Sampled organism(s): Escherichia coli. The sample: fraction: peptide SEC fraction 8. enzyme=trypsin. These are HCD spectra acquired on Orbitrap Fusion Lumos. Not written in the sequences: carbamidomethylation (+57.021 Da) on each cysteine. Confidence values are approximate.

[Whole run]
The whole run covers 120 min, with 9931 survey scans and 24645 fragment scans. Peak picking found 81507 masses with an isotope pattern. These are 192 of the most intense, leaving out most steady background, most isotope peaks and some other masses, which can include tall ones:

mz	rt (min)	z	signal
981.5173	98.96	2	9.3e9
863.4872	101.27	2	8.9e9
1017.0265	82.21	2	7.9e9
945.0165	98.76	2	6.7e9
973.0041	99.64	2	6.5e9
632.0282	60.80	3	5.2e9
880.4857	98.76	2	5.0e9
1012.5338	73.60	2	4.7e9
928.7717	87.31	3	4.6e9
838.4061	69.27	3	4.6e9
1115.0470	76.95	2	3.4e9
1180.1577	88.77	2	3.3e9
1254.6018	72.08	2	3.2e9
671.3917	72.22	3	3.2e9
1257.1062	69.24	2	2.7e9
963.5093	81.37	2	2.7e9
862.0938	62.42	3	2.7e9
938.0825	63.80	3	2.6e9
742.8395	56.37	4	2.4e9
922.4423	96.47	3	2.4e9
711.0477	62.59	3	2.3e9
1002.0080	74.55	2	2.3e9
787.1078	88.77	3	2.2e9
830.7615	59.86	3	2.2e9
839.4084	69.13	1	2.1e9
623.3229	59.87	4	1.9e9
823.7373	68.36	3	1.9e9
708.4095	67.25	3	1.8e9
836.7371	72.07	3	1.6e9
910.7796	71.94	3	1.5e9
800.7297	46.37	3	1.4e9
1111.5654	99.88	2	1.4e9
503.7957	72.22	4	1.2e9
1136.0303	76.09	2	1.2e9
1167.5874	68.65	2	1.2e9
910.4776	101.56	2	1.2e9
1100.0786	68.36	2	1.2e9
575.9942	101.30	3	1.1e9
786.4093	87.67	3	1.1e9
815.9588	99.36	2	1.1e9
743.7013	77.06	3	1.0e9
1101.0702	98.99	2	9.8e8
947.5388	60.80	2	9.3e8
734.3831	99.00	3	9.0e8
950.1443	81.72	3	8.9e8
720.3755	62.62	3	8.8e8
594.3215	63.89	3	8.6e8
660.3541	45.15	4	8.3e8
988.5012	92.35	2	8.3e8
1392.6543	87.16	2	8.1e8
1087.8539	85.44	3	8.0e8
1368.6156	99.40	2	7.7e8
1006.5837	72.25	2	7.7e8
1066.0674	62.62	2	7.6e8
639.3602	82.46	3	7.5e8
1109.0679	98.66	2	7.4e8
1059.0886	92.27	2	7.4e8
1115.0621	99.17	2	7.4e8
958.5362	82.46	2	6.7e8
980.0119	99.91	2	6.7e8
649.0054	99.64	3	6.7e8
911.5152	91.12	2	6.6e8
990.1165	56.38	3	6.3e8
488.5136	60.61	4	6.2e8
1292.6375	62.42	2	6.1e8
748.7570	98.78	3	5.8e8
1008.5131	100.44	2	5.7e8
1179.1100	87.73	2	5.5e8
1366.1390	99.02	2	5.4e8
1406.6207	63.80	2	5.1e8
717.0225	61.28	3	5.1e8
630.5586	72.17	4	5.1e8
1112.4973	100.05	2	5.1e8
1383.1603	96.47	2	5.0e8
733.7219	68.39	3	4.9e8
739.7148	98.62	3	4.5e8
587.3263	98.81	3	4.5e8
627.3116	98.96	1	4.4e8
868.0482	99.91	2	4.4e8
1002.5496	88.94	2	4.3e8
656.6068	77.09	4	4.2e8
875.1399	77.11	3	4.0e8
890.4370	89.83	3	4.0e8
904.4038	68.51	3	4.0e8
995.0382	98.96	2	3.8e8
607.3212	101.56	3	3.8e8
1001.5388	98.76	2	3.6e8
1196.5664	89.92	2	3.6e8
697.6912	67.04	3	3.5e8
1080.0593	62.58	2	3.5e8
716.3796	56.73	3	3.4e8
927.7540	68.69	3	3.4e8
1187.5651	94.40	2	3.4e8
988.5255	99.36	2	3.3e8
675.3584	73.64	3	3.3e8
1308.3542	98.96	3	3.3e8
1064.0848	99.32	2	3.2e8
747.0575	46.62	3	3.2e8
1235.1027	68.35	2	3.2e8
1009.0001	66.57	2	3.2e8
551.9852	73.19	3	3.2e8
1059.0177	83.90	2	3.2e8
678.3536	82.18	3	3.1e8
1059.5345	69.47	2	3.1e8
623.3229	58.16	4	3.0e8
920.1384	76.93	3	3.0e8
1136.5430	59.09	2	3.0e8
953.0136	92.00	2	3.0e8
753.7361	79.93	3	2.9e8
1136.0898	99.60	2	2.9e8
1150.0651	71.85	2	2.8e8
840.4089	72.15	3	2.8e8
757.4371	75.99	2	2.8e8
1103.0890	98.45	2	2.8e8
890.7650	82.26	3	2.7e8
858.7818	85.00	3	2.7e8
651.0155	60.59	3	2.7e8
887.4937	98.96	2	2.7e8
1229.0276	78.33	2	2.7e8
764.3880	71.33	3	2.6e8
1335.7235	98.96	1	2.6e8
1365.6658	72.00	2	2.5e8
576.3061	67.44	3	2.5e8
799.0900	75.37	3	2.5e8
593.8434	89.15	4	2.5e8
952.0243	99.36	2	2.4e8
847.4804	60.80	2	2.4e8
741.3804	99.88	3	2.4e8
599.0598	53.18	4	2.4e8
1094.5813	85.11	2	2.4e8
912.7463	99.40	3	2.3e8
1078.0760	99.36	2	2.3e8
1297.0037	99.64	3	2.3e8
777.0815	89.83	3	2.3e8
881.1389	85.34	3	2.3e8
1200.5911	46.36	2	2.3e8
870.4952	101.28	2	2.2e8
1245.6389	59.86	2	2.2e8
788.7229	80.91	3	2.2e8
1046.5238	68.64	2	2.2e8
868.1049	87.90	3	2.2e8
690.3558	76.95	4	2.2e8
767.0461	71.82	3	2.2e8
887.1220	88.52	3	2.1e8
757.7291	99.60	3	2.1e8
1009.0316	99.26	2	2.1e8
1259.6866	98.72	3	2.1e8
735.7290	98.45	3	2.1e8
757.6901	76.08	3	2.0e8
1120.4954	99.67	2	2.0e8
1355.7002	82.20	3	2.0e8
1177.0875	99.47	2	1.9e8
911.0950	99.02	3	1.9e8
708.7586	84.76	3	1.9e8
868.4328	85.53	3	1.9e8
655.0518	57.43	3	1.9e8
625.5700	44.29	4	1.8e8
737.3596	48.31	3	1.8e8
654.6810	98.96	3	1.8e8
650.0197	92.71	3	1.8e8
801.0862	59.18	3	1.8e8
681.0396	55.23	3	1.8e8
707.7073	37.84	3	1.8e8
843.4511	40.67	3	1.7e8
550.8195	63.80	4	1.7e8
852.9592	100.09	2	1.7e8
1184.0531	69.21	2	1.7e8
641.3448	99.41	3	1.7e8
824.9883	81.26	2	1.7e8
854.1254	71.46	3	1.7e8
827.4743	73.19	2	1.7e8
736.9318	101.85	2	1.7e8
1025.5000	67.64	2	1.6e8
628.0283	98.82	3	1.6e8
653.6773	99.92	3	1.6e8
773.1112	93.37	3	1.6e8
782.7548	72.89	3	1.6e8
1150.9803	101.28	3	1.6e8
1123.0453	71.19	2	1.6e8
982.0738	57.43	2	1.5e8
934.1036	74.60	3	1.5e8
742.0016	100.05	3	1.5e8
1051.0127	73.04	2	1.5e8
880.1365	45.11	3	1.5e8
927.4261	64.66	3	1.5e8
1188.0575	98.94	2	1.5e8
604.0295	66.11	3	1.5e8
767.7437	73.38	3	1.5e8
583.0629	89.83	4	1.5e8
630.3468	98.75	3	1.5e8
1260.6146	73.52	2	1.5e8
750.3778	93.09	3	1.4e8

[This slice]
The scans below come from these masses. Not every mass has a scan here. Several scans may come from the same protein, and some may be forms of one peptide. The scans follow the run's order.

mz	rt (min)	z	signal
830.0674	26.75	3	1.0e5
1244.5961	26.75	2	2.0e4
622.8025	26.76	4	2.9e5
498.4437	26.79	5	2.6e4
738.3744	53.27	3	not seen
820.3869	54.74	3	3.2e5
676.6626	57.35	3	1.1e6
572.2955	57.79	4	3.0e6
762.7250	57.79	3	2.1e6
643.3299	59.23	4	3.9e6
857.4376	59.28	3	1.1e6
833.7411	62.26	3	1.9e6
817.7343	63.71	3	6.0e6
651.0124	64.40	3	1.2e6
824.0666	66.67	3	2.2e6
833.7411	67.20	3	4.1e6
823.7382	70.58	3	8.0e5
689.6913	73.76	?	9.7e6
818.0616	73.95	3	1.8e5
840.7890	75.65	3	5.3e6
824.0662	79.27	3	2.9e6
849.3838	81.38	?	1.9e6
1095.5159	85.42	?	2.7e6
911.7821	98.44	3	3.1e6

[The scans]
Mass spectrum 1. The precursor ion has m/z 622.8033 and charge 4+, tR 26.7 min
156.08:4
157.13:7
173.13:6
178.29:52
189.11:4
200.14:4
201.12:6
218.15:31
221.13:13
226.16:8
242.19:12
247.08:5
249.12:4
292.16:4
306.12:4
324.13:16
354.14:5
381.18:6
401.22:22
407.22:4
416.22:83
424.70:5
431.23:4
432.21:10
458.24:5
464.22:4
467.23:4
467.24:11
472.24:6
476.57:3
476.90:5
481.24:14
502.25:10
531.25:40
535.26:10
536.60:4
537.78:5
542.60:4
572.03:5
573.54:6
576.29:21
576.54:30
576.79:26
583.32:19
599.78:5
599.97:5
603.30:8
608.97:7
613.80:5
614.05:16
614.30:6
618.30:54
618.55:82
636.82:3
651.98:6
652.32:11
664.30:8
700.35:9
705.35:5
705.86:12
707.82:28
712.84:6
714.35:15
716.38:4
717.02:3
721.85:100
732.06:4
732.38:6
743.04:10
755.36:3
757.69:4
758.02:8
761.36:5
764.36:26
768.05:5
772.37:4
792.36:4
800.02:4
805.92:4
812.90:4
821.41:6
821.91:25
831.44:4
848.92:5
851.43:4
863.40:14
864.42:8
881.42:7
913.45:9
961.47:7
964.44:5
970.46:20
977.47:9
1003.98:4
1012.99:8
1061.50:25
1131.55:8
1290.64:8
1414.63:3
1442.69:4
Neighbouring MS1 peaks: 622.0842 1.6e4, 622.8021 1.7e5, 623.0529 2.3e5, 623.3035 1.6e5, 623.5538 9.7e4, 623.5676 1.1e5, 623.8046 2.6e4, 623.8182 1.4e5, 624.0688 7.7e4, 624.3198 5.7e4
Best match: ADHPKPDSLISEHPTAQEAMDAK (99%)
Ion assignments:
ion	m/z
y2-H2O	200.14
y2-NH3	201.12
y2	218.15
int PK	226.16
int MD	247.08
b3-H2O	306.12
b3	324.13
int SEH	354.14
b7(2+)	381.18
b8(2+)	424.70
y4	464.22
int ISEH	467.23
b9-H2O(2+)	472.24
b13(3+)	476.57
b13(3+) M+1	476.90
b9(2+)	481.24
y10(2+)	531.25
y5	535.26
b10(2+)	537.78
b15(3+)	542.60
y21(4+)	576.29
y21(4+) M+1	576.54
y21(4+) M+2	576.79
y11(2+)	599.78
b17(3+)	608.97
prec-H2O(4+)	618.30
prec-NH3(4+)	618.55
b12-H2O(2+)	636.82
b18(3+)	651.98
b18(3+) M+1	652.32
y6	664.30
b13-H2O(2+)	705.35
y13(2+)	707.82
b13(2+)	714.35
y14-H2O(2+)	755.36
b21(3+)	757.69
b21(3+) M+1	758.02
b7	761.36
y14(2+)	764.36
y21(3+)	768.05
y7	792.36
b16(2+)	848.92
y8	863.40
y16(2+)	864.42
b9	961.47
y9	964.44
y18(2+)	970.46
b18(2+)	977.47
b19-H2O(2+)	1003.98
b19(2+)	1012.99
y10	1061.50
b12	1290.64
y13	1414.63

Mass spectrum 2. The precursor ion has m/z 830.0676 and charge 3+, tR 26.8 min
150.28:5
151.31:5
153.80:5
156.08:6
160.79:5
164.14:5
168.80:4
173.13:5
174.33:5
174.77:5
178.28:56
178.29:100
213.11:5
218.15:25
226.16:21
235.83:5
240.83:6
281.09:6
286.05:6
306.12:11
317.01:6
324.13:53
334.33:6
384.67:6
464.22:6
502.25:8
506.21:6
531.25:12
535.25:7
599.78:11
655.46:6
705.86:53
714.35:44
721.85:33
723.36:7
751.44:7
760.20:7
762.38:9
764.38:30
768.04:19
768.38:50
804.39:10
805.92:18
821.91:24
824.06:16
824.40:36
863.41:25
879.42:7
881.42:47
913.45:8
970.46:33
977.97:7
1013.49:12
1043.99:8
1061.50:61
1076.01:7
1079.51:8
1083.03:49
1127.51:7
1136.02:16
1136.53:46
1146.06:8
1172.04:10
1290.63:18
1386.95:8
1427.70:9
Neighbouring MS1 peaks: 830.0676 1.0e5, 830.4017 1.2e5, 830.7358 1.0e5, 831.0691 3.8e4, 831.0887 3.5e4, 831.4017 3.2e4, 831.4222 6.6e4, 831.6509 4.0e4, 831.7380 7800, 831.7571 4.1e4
Same neutral mass as scan 1, at another charge and at about the same time. The peaks in common include that scan's y2, y4, y5, y10, y10(2+), y11(2+), y18(2+) and y21(3+).
Best match: ADHPKPDSLISEHPTAQEAMDAK (90%)
Ion assignments:
ion	m/z
y2	218.15
b3-H2O	306.12
b3	324.13
y4	464.22
y10(2+)	531.25
y5	535.25
y11(2+)	599.78
b13(2+)	714.35
y21(3+)	768.04
y21(3+) M+1	768.38
b15-H2O(2+)	804.39
prec-H2O(3+)	824.06
prec-NH3(3+)	824.40
y18(2+)	970.46
y10	1061.50
y20(2+)	1083.03
b21-NH3(2+)	1127.51
b21(2+)	1136.02
b12	1290.63
b13	1427.70

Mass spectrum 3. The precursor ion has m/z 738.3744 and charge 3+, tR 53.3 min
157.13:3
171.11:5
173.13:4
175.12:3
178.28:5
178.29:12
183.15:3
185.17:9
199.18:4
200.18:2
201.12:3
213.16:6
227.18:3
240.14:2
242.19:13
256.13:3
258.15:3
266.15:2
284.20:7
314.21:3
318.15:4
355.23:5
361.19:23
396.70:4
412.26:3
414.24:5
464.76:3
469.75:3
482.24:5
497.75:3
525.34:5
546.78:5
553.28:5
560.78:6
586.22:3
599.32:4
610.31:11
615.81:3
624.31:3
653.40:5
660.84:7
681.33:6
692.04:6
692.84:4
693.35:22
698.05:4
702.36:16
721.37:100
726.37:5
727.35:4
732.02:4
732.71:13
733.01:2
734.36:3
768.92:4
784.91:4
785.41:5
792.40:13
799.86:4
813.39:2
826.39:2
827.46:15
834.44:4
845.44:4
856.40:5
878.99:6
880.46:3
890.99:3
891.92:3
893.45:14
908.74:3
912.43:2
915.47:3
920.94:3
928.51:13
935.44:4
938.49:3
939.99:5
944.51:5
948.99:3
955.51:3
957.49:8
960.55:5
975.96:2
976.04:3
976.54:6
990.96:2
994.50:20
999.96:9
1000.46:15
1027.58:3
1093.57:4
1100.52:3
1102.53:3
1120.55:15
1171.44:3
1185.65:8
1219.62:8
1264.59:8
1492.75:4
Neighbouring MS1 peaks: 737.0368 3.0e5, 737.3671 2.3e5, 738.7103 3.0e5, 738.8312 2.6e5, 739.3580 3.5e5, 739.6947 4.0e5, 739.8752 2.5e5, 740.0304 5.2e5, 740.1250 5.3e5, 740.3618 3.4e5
Best match: LLQGLQSCGYVTTAPAAGSYR (99%)
Ion assignments:
ion	m/z
int GL	171.11
int VT-CO	173.13
y1	175.12
a2	199.18
int VT	201.12
b2	227.18
int APA	240.14
b3	355.23
y7(2+)	361.19
y8(2+)	396.70
b4	412.26
y4	482.24
y10(2+)	497.75
b5	525.34
y5	553.28
y6	624.31
b6	653.40
y7	721.37
y8	792.40
y9	893.45
y18-H2O(2+)	920.94
b9	957.49
y10	994.50
y11	1093.57
b10-H2O	1102.53
b10	1120.55
b11	1219.62
b14	1492.75

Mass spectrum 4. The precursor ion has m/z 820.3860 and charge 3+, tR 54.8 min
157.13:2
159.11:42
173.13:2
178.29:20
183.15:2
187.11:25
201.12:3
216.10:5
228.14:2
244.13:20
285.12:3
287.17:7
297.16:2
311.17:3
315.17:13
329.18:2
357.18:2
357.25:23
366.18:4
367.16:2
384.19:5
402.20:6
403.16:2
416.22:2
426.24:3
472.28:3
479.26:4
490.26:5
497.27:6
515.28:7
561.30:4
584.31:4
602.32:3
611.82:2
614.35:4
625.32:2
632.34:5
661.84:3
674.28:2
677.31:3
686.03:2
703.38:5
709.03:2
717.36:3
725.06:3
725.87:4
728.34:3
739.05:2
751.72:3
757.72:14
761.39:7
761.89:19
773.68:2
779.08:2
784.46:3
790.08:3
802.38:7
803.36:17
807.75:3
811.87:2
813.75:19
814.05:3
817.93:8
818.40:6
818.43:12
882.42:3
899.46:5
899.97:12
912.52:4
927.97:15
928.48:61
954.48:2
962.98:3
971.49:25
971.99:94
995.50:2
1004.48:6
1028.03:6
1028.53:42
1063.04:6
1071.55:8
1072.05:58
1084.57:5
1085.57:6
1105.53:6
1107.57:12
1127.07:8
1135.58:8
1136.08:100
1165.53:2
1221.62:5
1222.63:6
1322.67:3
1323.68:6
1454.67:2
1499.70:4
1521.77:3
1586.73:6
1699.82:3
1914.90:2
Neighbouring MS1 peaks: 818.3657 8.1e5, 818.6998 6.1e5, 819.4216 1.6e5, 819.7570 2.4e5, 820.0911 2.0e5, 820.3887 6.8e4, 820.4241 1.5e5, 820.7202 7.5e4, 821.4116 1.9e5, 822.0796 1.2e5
Best match: HQLM(ox)VEQLDNETWDAAADTVR picked at isotope +1 (90%)
Ion assignments:
ion	m/z
y4	490.26
y5	561.30
b5	625.32
y6	632.34
b11(2+)	677.31
y7	703.38
b13-H2O(2+)	811.87
prec-H2O(3+)	814.05
y8	818.40
b7	882.42
b8	995.50
y9	1004.48
y10	1105.53
b12	1454.67
y17-H2O	1914.90

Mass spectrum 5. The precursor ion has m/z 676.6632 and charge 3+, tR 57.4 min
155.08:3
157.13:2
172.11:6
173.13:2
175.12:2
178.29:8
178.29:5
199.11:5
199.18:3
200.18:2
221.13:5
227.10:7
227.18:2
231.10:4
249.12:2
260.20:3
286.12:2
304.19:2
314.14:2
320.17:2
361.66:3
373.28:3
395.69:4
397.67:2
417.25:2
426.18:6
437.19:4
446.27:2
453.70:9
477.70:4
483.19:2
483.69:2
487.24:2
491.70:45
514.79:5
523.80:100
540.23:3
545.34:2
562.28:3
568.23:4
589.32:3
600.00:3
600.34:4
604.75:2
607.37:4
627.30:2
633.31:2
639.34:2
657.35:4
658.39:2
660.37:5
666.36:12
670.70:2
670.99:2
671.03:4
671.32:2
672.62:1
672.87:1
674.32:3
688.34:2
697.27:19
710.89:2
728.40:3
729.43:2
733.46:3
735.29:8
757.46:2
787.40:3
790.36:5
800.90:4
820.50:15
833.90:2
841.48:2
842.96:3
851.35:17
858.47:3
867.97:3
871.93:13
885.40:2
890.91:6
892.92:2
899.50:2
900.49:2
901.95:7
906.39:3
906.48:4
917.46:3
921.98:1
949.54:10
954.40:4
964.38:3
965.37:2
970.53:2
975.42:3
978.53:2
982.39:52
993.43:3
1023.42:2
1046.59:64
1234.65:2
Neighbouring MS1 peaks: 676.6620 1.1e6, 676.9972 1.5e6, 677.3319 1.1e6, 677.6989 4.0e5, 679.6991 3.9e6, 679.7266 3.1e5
Best match: GNHQMEPGMPESFNVLLK (99%)
Ion assignments:
ion	m/z
int PG	155.08
int EP-CO	199.11
int LL-CO	199.18
int EP	227.10
int LL	227.18
y2	260.20
int PGM	286.12
int PES	314.14
y3	373.28
b7(2+)	397.67
b8(2+)	426.18
b4	437.19
b9-NH3(2+)	483.19
b9-NH3(2+) M+1	483.69
b9(2+)	491.70
y9-H2O(2+)	514.79
y9(2+)	523.80
b10(2+)	540.23
b5	568.23
y10(2+)	589.32
b11(2+)	604.75
y12-H2O(2+)	657.35
y12(2+)	666.36
prec-NH3(3+)	670.99
int PESFNV	674.32
b6	697.27
y6	733.46
y7	820.50
b8	851.35
y8	949.54
a9	954.40
b9-H2O	964.38
b9-NH3	965.37
b9	982.39
y9	1046.59
y11	1234.65

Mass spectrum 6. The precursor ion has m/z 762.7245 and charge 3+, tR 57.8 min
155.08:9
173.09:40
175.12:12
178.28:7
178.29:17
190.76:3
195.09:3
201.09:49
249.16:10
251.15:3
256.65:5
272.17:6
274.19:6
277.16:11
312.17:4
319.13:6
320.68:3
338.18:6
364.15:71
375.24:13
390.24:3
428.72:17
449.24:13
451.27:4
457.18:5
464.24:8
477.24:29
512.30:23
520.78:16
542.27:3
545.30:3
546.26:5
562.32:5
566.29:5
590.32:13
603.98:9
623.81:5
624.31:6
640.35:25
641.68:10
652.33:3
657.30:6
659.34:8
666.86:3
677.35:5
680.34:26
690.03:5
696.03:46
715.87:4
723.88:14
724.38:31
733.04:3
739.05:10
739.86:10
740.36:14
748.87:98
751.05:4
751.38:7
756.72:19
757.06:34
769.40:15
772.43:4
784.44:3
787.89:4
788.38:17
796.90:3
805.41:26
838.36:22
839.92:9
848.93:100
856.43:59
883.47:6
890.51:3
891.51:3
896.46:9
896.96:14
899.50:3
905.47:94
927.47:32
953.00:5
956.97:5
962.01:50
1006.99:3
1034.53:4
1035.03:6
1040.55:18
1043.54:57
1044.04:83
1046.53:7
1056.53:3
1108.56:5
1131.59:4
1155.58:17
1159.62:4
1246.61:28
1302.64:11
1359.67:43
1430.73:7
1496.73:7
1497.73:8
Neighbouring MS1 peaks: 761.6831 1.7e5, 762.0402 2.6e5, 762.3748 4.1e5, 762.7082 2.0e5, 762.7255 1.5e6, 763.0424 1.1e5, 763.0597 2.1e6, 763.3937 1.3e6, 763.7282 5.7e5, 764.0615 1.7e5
Best match: AEYLLSLHGFDLASEQHTVR (99%)
Ion assignments:
ion	m/z
a2	173.09
y1	175.12
int HG	195.09
b2	201.09
int YL-CO	249.16
int LH	251.15
y4(2+)	256.65
y2	274.19
int YL	277.16
y5-NH3(2+)	312.17
y5(2+)	320.68
int SLH	338.18
b3	364.15
y3	375.24
int YLL	390.24
y7(2+)	428.72
a4	449.24
int LSLH	451.27
int HGFD	457.18
y8(2+)	464.24
b4	477.24
y4	512.30
y9(2+)	520.78
a5	562.32
b5	590.32
b11(2+)	623.81
b11(2+) M+1	624.31
y5	640.35
y17(3+)	641.68
b6-H2O	659.34
b6	677.35
y18(3+)	696.03
b13(2+)	715.87
y19(3+)	739.05
y13-H2O(2+)	739.86
y13-H2O(2+) M+1	740.36
y13(2+)	748.87
y6-H2O	751.38
prec-H2O(3+)	756.72
prec-NH3(3+)	757.06
y6	769.40
b7-H2O	772.43
y14-NH3(2+)	796.90
y14(2+)	805.41
y15-H2O(2+)	839.92
y15(2+)	848.93
y7	856.43
y16-H2O(2+)	896.46
y16-NH3(2+)	896.96
y16(2+)	905.47
y8	927.47
y17-H2O(2+)	953.00
y17(2+)	962.01
b18(2+)	1006.99
y18-H2O(2+)	1034.53
y18-NH3(2+)	1035.03
y9	1040.55
y18(2+)	1043.54
y18(2+) M+1	1044.04
b19(2+)	1056.53
b10	1131.59
y10	1155.58
b11	1246.61
y11	1302.64
b13	1430.73
y13	1496.73
y13 M+1	1497.73

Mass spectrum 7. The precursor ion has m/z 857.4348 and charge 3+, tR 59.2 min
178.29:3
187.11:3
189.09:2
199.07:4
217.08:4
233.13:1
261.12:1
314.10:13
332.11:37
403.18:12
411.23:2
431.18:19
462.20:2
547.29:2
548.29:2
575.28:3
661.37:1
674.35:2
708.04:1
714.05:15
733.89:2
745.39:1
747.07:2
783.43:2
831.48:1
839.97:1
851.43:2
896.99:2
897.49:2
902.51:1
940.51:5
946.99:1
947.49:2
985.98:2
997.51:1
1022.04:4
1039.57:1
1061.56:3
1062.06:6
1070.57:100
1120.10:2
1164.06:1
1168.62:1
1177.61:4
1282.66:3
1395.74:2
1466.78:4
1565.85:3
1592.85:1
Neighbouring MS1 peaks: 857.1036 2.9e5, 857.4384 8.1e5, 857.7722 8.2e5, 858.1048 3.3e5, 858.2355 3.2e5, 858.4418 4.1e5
Best match: DTDVPYSNIVALNEHAAVLHYTK (99%)
Ion assignments:
ion	m/z
a2	189.09
b2-H2O	199.07
b2	217.08
int PY-CO	233.13
int PY	261.12
b3-H2O	314.10
b3	332.11
a4	403.18
y3	411.23
b4	431.18
int PYSN	462.20
y4	548.29
int PYSNI	575.28
y5	661.37
int PYSNIV	674.35
y13(2+)	733.89
y20(3+)	747.07
y14(2+)	783.43
y7	831.48
y15(2+)	839.97
prec-H2O(3+)	851.43
y16(2+)	896.99
y16(2+) M+1	897.49
y8	902.51
y17(2+)	940.51
y18(2+)	1022.04
y9	1039.57
y19-H2O(2+)	1061.56
y19-NH3(2+)	1062.06
y19(2+)	1070.57
y20(2+)	1120.10
y10	1168.62
y21(2+)	1177.61
y11	1282.66
y12	1395.74
y13	1466.78
y14	1565.85

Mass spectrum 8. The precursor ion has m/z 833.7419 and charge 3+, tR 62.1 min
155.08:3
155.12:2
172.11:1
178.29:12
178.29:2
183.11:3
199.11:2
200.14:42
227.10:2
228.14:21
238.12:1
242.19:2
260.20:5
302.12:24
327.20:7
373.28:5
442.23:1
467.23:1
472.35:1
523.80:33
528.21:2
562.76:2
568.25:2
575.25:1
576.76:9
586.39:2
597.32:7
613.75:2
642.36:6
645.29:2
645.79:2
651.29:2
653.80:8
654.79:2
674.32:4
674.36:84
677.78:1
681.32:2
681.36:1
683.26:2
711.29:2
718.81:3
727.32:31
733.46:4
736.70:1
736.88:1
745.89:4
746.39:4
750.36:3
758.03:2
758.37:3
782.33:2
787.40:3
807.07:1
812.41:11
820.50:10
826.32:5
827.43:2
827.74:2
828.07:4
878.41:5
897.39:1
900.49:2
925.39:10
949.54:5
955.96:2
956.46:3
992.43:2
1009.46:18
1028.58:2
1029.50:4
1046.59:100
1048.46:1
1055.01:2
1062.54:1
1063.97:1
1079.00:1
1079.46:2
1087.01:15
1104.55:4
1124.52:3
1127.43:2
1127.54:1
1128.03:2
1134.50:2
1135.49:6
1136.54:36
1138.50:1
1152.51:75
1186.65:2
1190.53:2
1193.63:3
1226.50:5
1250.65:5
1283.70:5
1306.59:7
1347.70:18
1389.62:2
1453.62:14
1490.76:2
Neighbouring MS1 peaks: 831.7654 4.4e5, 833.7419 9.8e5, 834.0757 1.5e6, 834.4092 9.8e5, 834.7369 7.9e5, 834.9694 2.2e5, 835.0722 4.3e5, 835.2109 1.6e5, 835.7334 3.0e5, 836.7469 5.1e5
Compared with scan 5, this peptide measures about 471.24 Da heavier. The peaks in common include that scan's y2, y3, y6, y7, y8, y9 and y9(2+). Shifted by that mass, divided by the ion's charge: that scan's b9 to 1453.62 (b13 here), b9(2+) to 727.32 (b13(2+) here).
Best match: NIVDGNHQME(me)PGM(ox)PESFNVLLK (90%)
Ion assignments:
ion	m/z
int PG	155.08
int PE-CO	199.11
a2	200.14
int PE	227.10
b2	228.14
y2-H2O	242.19
y2	260.20
int PGM(ox)	302.12
b3	327.20
y3	373.28
b4	442.23
y4	472.35
y9(2+)	523.80
int PGM(ox)PE	528.21
b10-NH3(2+)	568.25
int PESFN	575.25
b10(2+)	576.76
y5	586.39
y10(2+)	597.32
y12-CH4SO(2+)	642.36
b12-NH3(2+)	645.29
b12-NH3(2+) M+1	645.79
b12(2+)	653.80
int PESFNV	674.32
y12(2+)	674.36
b13-NH3(2+)	718.81
b13(2+)	727.32
y6	733.46
y13-H2O(2+)	736.88
y13(2+)	745.89
y13(2+) M+1	746.39
b7	750.36
y20(3+)	758.03
y20(3+) M+1	758.37
prec-CH4SO(3+)	812.41
y7	820.50
prec-H2O(3+)	827.74
prec-NH3(3+)	828.07
b8	878.41
y8	949.54
b9-NH3	992.43
b9	1009.46
y9-H2O	1028.58
y18(2+)	1029.50
y9	1046.59
y19-CH4SO(2+)	1055.01
b19(2+)	1063.97
y19(2+)	1087.01
y20-CH4SO(2+)	1104.55
a10	1124.52
y20-H2O(2+)	1127.54
y20-NH3(2+)	1128.03
b10-H2O	1134.50
b10-NH3	1135.49
y20(2+)	1136.54
b10	1152.51
y11-CH4SO	1186.65
y10	1193.63
y11	1250.65
y12-CH4SO	1283.70
b12	1306.59
y12	1347.70
b13-CH4SO	1389.62
b13	1453.62
y13	1490.76

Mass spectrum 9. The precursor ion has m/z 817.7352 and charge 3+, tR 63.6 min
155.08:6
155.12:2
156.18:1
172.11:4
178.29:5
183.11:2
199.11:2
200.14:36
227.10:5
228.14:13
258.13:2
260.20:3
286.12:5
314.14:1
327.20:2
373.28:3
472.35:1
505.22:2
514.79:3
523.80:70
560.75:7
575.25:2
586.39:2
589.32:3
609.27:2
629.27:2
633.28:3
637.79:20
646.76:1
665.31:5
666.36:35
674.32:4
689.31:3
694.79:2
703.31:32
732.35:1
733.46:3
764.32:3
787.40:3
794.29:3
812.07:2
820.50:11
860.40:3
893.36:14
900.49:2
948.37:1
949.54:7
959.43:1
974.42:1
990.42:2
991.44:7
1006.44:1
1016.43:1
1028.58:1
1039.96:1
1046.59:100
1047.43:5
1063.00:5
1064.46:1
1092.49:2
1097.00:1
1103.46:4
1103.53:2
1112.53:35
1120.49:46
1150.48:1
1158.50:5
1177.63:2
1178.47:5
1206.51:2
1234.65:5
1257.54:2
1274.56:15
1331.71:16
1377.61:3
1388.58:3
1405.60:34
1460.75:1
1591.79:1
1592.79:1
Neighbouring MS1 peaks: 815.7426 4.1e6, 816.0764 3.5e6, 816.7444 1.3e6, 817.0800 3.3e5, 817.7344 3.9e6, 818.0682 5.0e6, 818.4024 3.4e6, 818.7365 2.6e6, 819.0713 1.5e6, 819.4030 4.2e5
Relative to scan 5, the neutral mass is about 423.22 Da heavier. Shared peaks include that scan's y6, y7, y8, y9, y9(2+), y10(2+), y11 and y12(2+). Moved by the same mass, divided by the ion's charge: scan 5's b4 to 860.40 (b8 here), b5 to 991.44 (b9 here), b6 to 1120.49 (b10 here), b7(2+) to 609.27 (b11(2+) here), b8 to 1274.56 (b12 here).
Best match: NIVD(-h2o)GNHQMEPGMPESFNVLLK (85%)
Ion assignments:
ion	m/z
int PG	155.08
int EP-CO	199.11
a2	200.14
int EP	227.10
b2	228.14
y2	260.20
int PGM	286.12
int PES	314.14
b3	327.20
y3	373.28
y4	472.35
y9-H2O(2+)	514.79
y9(2+)	523.80
b10(2+)	560.75
int PESFN	575.25
y5	586.39
y10(2+)	589.32
b11(2+)	609.27
b12-NH3(2+)	629.27
b12(2+)	637.79
y12(2+)	666.36
int PESFNV	674.32
b13-NH3(2+)	694.79
b13(2+)	703.31
b7	732.35
y6	733.46
y14-H2O(2+)	787.40
prec-NH3(3+)	812.07
y7	820.50
b8	860.40
y8	949.54
b9-NH3	974.42
b9	991.44
y9-H2O	1028.58
b19(2+)	1039.96
y9	1046.59
y19(2+)	1063.00
a10	1092.49
b10-NH3	1103.46
y20-H2O(2+)	1103.53
y20(2+)	1112.53
b10	1120.49
y10	1177.63
y11	1234.65
b12-NH3	1257.54
b12	1274.56
y12	1331.71
a13	1377.61
b13-NH3	1388.58
b13	1405.60
y13	1460.75
y14	1591.79
y14 M+1	1592.79

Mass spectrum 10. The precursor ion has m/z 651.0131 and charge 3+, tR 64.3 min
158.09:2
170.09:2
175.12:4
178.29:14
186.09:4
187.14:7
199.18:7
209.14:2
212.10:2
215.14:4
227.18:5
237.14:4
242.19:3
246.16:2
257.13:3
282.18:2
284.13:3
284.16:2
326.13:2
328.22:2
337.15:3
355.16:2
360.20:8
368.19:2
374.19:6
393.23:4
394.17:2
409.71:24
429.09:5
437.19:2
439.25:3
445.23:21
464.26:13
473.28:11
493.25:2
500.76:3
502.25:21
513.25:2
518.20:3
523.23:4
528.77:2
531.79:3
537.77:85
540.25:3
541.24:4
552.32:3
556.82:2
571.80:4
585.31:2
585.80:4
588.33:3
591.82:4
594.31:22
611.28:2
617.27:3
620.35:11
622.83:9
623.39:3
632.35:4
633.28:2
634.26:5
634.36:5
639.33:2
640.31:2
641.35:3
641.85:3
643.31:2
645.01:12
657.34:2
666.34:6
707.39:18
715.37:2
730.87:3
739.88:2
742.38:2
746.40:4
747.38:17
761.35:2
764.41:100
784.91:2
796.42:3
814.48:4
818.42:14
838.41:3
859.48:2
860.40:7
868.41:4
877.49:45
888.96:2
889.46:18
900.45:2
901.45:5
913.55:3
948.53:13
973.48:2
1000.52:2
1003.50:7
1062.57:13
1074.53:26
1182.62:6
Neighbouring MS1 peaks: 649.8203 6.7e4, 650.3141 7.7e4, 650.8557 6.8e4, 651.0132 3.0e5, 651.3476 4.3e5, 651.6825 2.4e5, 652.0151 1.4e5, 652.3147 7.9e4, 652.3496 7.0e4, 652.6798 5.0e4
Best match: HVGVAPADAANALGSFINAR (99%)
Ion assignments:
ion	m/z
y1-NH3	158.09
y1	175.12
int AN	186.09
a2	209.14
b2	237.14
y2	246.16
int AAN	257.13
int PAD	284.13
int APAD	355.16
y3	360.20
b8(2+)	374.19
b4	393.23
b9(2+)	409.71
y8(2+)	439.25
b10(2+)	445.23
b5	464.26
y4	473.28
b11-H2O(2+)	493.25
b11(2+)	502.25
b12-H2O(2+)	528.77
y10(2+)	531.79
b12(2+)	537.77
b13-H2O(2+)	585.31
b13-NH3(2+)	585.80
b13(2+)	594.31
y5	620.35
b14(2+)	622.83
b7	632.35
prec-H2O(3+)	645.01
b15-H2O(2+)	657.34
b15(2+)	666.34
y6	707.39
b16-H2O(2+)	730.87
b16(2+)	739.88
y7-H2O	746.40
b8	747.38
y7	764.41
b17(2+)	796.42
b9	818.42
y8-H2O	859.48
y8	877.49
b19(2+)	888.96
b10	889.46
y9	948.53
b11	1003.50
y10	1062.57
b12	1074.53

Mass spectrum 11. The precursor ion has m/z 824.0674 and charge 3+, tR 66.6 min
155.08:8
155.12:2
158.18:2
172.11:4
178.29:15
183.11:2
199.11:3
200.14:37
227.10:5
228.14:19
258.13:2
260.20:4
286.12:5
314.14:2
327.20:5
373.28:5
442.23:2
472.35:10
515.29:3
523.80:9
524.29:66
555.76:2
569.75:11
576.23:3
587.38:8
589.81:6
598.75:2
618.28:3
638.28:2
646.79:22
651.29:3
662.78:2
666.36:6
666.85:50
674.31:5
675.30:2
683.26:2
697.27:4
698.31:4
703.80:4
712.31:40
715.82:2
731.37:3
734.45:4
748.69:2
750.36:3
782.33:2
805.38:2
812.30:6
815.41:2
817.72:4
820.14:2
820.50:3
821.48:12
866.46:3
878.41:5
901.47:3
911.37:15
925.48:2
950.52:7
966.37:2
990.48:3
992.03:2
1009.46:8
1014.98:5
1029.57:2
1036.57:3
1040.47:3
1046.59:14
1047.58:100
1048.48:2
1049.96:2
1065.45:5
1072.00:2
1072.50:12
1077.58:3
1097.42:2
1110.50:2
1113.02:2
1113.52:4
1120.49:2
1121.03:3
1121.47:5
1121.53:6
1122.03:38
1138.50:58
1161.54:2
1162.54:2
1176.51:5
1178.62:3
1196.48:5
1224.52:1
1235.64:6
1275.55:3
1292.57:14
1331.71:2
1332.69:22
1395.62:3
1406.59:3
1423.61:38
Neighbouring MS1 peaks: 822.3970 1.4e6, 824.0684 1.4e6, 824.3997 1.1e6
Against scan 9, this peptide measures about 19.00 Da heavier. Recurring here: scan 9's b2, b3, y2, y3 and y4. Shifted by that mass, divided by the ion's charge: scan 9's y19(2+) to 1072.50, y20(2+) to 1122.03.
Best match: NIVDGNHQMEPGMPESFN(deam)VLLK (99%)
Ion assignments:
ion	m/z
int PG	155.08
int EP-CO	199.11
a2	200.14
int EP	227.10
b2	228.14
y2	260.20
int PGM	286.12
int PES	314.14
b3	327.20
y3	373.28
b4	442.23
y4	472.35
y9-H2O(2+)	515.29
y9(2+)	524.29
b10(2+)	569.75
int PESFN(deam)	576.23
y5	587.38
y10(2+)	589.81
b11(2+)	618.28
b12-NH3(2+)	638.28
b12(2+)	646.79
y12(2+)	666.85
int PESFN(deam)V	675.30
b13-NH3(2+)	703.80
b13(2+)	712.31
y13(2+)	731.37
y6	734.45
b7	750.36
y7	821.48
b8	878.41
y8	950.52
b9	1009.46
y18(2+)	1014.98
y9-H2O	1029.57
y9	1047.58
y19(2+)	1072.50
a10	1110.50
y20-H2O(2+)	1113.02
y20-NH3(2+)	1113.52
b10-H2O	1120.49
b10-NH3	1121.47
y20(2+)	1122.03
b10	1138.50
b21(2+)	1162.54
y10	1178.62
y11	1235.64
b12-NH3	1275.55
b12	1292.57
y12	1332.69
a13	1395.62
b13-NH3	1406.59
b13	1423.61

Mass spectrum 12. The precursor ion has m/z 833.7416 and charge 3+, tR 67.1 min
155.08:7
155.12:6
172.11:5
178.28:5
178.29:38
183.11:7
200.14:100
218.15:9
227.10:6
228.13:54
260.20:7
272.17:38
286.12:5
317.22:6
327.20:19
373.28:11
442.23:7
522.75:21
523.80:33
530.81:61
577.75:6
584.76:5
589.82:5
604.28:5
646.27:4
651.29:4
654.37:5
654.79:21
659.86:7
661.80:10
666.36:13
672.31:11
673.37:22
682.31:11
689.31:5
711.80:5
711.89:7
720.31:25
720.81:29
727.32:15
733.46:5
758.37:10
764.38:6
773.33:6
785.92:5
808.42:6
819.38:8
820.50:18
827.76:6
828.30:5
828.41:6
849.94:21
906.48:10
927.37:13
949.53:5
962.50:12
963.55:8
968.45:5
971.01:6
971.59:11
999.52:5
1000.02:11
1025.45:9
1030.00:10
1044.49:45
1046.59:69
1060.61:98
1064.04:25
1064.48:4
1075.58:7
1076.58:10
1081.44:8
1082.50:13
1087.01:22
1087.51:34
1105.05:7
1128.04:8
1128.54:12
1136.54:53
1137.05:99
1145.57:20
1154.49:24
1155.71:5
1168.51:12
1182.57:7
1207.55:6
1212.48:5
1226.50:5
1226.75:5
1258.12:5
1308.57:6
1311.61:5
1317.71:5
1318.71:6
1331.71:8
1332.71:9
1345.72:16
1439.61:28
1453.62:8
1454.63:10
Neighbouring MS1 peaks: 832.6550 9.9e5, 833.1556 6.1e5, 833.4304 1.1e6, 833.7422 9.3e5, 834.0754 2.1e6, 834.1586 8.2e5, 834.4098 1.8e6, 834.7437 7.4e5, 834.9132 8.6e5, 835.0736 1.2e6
The same precursor as scan 8, but 5 min later. A modification may sit on another residue here, which would move the fragments between the two sites. The peaks in common include scan 8's b3, b4, y2, y3, y6, y7, y19(2+) and y20(2+).
Best match: NIVDGNHQM(ox)EPGMPE(me)SFNVLLK (85%)
Ion assignments:
ion	m/z
int PG	155.08
a2	200.14
int EP	227.10
b2	228.13
y2	260.20
int PGM	286.12
b3	327.20
y3	373.28
b4	442.23
y9(2+)	530.81
b10(2+)	577.75
b12-NH3(2+)	646.27
b12(2+)	654.79
y12(2+)	673.37
b13-NH3(2+)	711.80
b13(2+)	720.31
b13(2+) M+1	720.81
y6	733.46
y7	820.50
y8	963.55
b9	1025.45
y9	1060.61
y19(2+)	1087.01
y19(2+) M+1	1087.51
y20(2+)	1136.54
y20(2+) M+1	1137.05
b10	1154.49
b12	1308.57
y12	1345.72
b13	1439.61

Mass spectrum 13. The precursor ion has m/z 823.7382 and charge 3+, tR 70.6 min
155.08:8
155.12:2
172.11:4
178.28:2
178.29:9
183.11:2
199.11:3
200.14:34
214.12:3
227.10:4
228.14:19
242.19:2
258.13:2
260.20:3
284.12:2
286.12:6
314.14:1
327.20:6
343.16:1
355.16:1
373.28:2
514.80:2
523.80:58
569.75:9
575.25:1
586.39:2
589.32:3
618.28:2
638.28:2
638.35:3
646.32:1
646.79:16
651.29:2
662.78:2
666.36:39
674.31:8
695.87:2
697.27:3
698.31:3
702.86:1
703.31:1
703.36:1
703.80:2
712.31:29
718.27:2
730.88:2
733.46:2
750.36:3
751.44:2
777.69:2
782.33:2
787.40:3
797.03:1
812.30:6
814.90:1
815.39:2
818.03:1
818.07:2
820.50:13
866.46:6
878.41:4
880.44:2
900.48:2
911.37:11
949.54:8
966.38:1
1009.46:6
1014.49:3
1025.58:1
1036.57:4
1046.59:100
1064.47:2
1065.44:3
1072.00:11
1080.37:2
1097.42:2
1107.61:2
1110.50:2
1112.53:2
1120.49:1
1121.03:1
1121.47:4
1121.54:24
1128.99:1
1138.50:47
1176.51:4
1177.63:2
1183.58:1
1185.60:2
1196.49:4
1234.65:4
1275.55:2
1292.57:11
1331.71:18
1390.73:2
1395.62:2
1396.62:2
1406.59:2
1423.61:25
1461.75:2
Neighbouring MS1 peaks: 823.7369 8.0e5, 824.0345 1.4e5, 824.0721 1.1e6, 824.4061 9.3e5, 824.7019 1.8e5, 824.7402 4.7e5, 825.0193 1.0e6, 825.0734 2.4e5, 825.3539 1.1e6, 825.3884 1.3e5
Relative to scan 11, the neutral mass is about 0.99 Da lighter. Shared peaks include that scan's b10(2+), b11(2+), b12, b12(2+), b13, b13(2+), y2 and y3. Moved by the same mass: scan 11's y5 to 586.39, y6 to 733.46, y7 to 820.50, y8 to 949.54, y9 to 1046.59.
Best match: NIVDGNHQMEPGMPESFNVLLK (99%)
Ion assignments:
ion	m/z
int PG	155.08
int EP-CO	199.11
a2	200.14
int NV	214.12
int EP	227.10
b2	228.14
y2-H2O	242.19
y2	260.20
int EPG	284.12
int PGM	286.12
int PES	314.14
b3	327.20
y3	373.28
y9-H2O(2+)	514.80
y9(2+)	523.80
b10(2+)	569.75
int PESFN	575.25
y5	586.39
y10(2+)	589.32
b11(2+)	618.28
b12-NH3(2+)	638.28
b12(2+)	646.79
y12(2+)	666.36
int PESFNV	674.31
b13-H2O(2+)	703.31
b13-NH3(2+)	703.80
b13(2+)	712.31
y13(2+)	730.88
y6	733.46
b7	750.36
prec-NH3(3+)	818.07
y7	820.50
b8	878.41
y8	949.54
b9	1009.46
y18(2+)	1014.49
y9	1046.59
y19(2+)	1072.00
a10	1110.50
y20-H2O(2+)	1112.53
b10-H2O	1120.49
b10-NH3	1121.47
y20(2+)	1121.54
b10	1138.50
y10	1177.63
y11	1234.65
b12-NH3	1275.55
b12	1292.57
y12	1331.71
a13	1395.62
a13 M+1	1396.62
b13-NH3	1406.59
b13	1423.61

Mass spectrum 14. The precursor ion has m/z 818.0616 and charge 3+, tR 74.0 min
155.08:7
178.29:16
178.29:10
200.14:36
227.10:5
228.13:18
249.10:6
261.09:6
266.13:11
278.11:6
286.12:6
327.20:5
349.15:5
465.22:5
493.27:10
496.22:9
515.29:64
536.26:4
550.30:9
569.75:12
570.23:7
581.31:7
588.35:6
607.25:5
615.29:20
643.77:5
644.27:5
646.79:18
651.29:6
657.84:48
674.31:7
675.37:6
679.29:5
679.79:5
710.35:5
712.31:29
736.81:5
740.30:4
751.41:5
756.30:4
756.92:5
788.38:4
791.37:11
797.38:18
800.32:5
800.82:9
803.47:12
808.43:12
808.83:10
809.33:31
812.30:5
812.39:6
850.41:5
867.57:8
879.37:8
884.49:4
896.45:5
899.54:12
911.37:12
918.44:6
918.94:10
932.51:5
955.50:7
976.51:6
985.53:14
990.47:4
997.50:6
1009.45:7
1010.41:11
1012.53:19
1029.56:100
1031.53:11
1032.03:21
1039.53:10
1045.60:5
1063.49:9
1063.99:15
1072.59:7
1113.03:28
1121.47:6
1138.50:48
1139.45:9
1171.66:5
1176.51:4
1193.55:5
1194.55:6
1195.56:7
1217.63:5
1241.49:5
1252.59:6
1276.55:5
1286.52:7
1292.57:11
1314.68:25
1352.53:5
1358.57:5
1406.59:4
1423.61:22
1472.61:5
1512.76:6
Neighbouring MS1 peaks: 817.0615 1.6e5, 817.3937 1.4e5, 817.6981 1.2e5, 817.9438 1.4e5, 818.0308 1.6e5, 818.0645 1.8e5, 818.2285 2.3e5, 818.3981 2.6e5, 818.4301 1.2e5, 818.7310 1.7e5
Best match: NIVDGNHQMEPGMPESFN(-nh3)VLLK (35%)
Ion assignments:
ion	m/z
int PG	155.08
a2	200.14
int EP	227.10
b2	228.13
int ME	261.09
int HQ	266.13
int PGM	286.12
b3	327.20
b9-H2O(2+)	496.22
y9(2+)	515.29
b10(2+)	569.75
b12(2+)	646.79
y12(2+)	657.84
b13(2+)	712.31
y7	803.47
prec-NH3(3+)	812.39
y8	932.51
b9	1009.45
y9-NH3	1012.53
y9	1029.56
y19(2+)	1063.49
y19(2+) M+1	1063.99
y20(2+)	1113.03
b10-NH3	1121.47
b10	1138.50
y11	1217.63
b12	1292.57
y12	1314.68
b13-NH3	1406.59
b13	1423.61

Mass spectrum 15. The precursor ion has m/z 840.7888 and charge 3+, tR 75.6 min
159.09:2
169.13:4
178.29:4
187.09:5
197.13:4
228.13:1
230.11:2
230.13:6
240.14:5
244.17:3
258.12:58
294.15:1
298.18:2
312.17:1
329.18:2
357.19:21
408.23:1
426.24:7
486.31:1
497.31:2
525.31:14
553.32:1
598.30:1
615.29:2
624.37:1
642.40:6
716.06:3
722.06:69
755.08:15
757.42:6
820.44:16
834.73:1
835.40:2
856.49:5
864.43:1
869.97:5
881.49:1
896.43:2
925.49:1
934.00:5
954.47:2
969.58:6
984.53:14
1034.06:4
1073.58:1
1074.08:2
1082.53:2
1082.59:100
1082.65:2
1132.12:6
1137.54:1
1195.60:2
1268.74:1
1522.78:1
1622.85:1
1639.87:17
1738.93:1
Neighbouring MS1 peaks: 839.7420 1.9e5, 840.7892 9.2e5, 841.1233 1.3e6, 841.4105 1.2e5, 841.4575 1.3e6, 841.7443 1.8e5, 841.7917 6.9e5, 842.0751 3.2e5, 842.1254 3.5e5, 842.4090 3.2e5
Best match: AWVPVTQVPNCWLLVDGVNKPK (99%)
Ion assignments:
ion	m/z
W immonium	159.09
int VP-CO	169.13
int VP	197.13
int QV	228.13
int TQ	230.11
a2	230.13
y2	244.17
b2	258.12
int PVT	298.18
int VTQ	329.18
b3	357.19
int PVTQ	426.24
y4	486.31
int PVTQV	525.31
b5	553.32
y6	642.40
y19(3+)	722.06
y20(3+)	755.08
y7	757.42
y14(2+)	820.44
y8	856.49
y15(2+)	869.97
b8	881.49
y16-NH3(2+)	925.49
y16(2+)	934.00
y9	969.58
y17(2+)	984.53
y18(2+)	1034.06
y19-H2O(2+)	1073.58
y19-NH3(2+)	1074.08
y19(2+)	1082.59
y20(2+)	1132.12
y11	1268.74
y14-NH3	1622.85
y14	1639.87
y15	1738.93

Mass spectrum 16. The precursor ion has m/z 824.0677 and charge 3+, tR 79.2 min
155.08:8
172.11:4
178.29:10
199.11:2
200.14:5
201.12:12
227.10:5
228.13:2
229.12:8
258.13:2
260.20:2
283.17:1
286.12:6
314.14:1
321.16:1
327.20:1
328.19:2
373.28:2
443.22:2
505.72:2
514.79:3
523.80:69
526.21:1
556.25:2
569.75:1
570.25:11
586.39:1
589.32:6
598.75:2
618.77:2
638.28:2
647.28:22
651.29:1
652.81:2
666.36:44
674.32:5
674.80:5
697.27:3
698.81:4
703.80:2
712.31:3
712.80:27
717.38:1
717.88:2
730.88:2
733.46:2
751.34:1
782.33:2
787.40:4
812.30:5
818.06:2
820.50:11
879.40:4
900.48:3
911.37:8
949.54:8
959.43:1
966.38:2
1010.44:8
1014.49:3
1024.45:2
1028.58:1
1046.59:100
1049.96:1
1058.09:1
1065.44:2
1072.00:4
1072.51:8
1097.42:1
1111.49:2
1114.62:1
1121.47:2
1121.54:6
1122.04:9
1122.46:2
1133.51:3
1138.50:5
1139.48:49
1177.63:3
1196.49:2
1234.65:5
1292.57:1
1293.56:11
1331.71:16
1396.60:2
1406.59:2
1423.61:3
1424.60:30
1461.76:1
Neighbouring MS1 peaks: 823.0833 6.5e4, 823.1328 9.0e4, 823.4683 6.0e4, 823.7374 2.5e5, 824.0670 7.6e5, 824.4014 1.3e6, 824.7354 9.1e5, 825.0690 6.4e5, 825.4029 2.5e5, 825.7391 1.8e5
Compared with scan 13, this peptide measures about 0.99 Da heavier. Recurring here: that scan's y10(2+), y11, y12, y12(2+), y13(2+), y18(2+), y19(2+) and y20(2+). Moved by the same mass: that scan's b2 to 229.12, b3 to 328.19, b7 to 751.34, b8 to 879.40, b9 to 1010.44.
Best match: N(deam)IVDGNHQMEPGMPESFNVLLK (98%)
Ion assignments:
ion	m/z
int PG	155.08
int EP-CO	199.11
a2	201.12
int EP	227.10
b2	229.12
y2	260.20
int PGM	286.12
int PES	314.14
int NVL	327.20
b3	328.19
y3	373.28
b4	443.22
b9(2+)	505.72
y9-H2O(2+)	514.79
y9(2+)	523.80
int HQME	526.21
b10(2+)	570.25
y5	586.39
y10(2+)	589.32
b11(2+)	618.77
b12-H2O(2+)	638.28
b12(2+)	647.28
y12(2+)	666.36
int PESFNV	674.32
b13-H2O(2+)	703.80
b13(2+)	712.80
y13(2+)	730.88
y6	733.46
b7	751.34
y14-H2O(2+)	787.40
prec-H2O(3+)	818.06
y7	820.50
b8	879.40
y8	949.54
b9	1010.44
y18(2+)	1014.49
y9-H2O	1028.58
y9	1046.59
y19(2+)	1072.00
y19(2+) M+1	1072.51
a10	1111.49
b10-H2O	1121.47
y20(2+)	1121.54
y20(2+) M+1	1122.04
b10-NH3	1122.46
b10	1139.48
y10	1177.63
y11	1234.65
b12	1293.56
y12	1331.71
a13	1396.60
b13-H2O	1406.59
b13	1424.60

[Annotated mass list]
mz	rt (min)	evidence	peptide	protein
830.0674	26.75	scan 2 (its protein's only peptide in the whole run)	ADHPKPDSLISEHPTAQEAMDAK	yaiA (rests on one peptide)
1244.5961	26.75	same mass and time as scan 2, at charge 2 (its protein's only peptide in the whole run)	ADHPKPDSLISEHPTAQEAMDAK	yaiA (rests on one peptide)
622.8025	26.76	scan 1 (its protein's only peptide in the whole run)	ADHPKPDSLISEHPTAQEAMDAK	yaiA (rests on one peptide)
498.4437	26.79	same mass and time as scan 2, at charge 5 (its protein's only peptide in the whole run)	ADHPKPDSLISEHPTAQEAMDAK	yaiA (rests on one peptide)
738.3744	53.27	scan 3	LLQGLQSCGYVTTAPAAGSYR	yiaJ
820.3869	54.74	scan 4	HQLM(ox)VEQLDNETWDAAADTVR picked at isotope +1	hscB
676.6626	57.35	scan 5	GNHQMEPGMPESFNVLLK	rpoB
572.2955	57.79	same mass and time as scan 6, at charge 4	AEYLLSLHGFDLASEQHTVR	hscB
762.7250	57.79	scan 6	AEYLLSLHGFDLASEQHTVR	hscB
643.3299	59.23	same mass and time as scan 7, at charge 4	DTDVPYSNIVALNEHAAVLHYTK	pepQ
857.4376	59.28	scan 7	DTDVPYSNIVALNEHAAVLHYTK	pepQ
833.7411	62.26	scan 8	NIVDGNHQME(me)PGM(ox)PESFNVLLK	rpoB
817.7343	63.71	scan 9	NIVD(-h2o)GNHQMEPGMPESFNVLLK	rpoB
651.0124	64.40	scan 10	HVGVAPADAANALGSFINAR	mpl
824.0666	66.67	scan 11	NIVDGNHQMEPGMPESFN(deam)VLLK	rpoB
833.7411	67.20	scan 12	NIVDGNHQM(ox)EPGMPE(me)SFNVLLK	rpoB
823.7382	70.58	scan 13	NIVDGNHQMEPGMPESFNVLLK	rpoB
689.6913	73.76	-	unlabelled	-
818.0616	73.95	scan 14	NIVDGNHQMEPGMPESFN(-nh3)VLLK (only a guess)	rpoB, if the peptide is right
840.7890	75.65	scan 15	AWVPVTQVPNCWLLVDGVNKPK	pepQ
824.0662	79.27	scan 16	N(deam)IVDGNHQMEPGMPESFNVLLK	rpoB
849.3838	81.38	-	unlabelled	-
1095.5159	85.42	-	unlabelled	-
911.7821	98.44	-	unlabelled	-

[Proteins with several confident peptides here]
- Scans 4 and 6: 2 peptides of Co-chaperone protein HscB (hscB, P0A6M1). These scans cover residues 68-87 and 129-149 of its 171 residues.
- Scans 5, 8, 9, 11, 12, 13 and 16: 2 peptides of DNA-directed RNA polymerase subunit beta (rpoB, P0A8V4). These scans cover residues 1307-1328 of its 1342 residues. Scan 14 may belong here too.
- Scans 7 and 15: 2 peptides of Xaa-Pro dipeptidase (pepQ, Q8X8I1). These scans cover residues 58-79 and 209-231 of its 443 residues.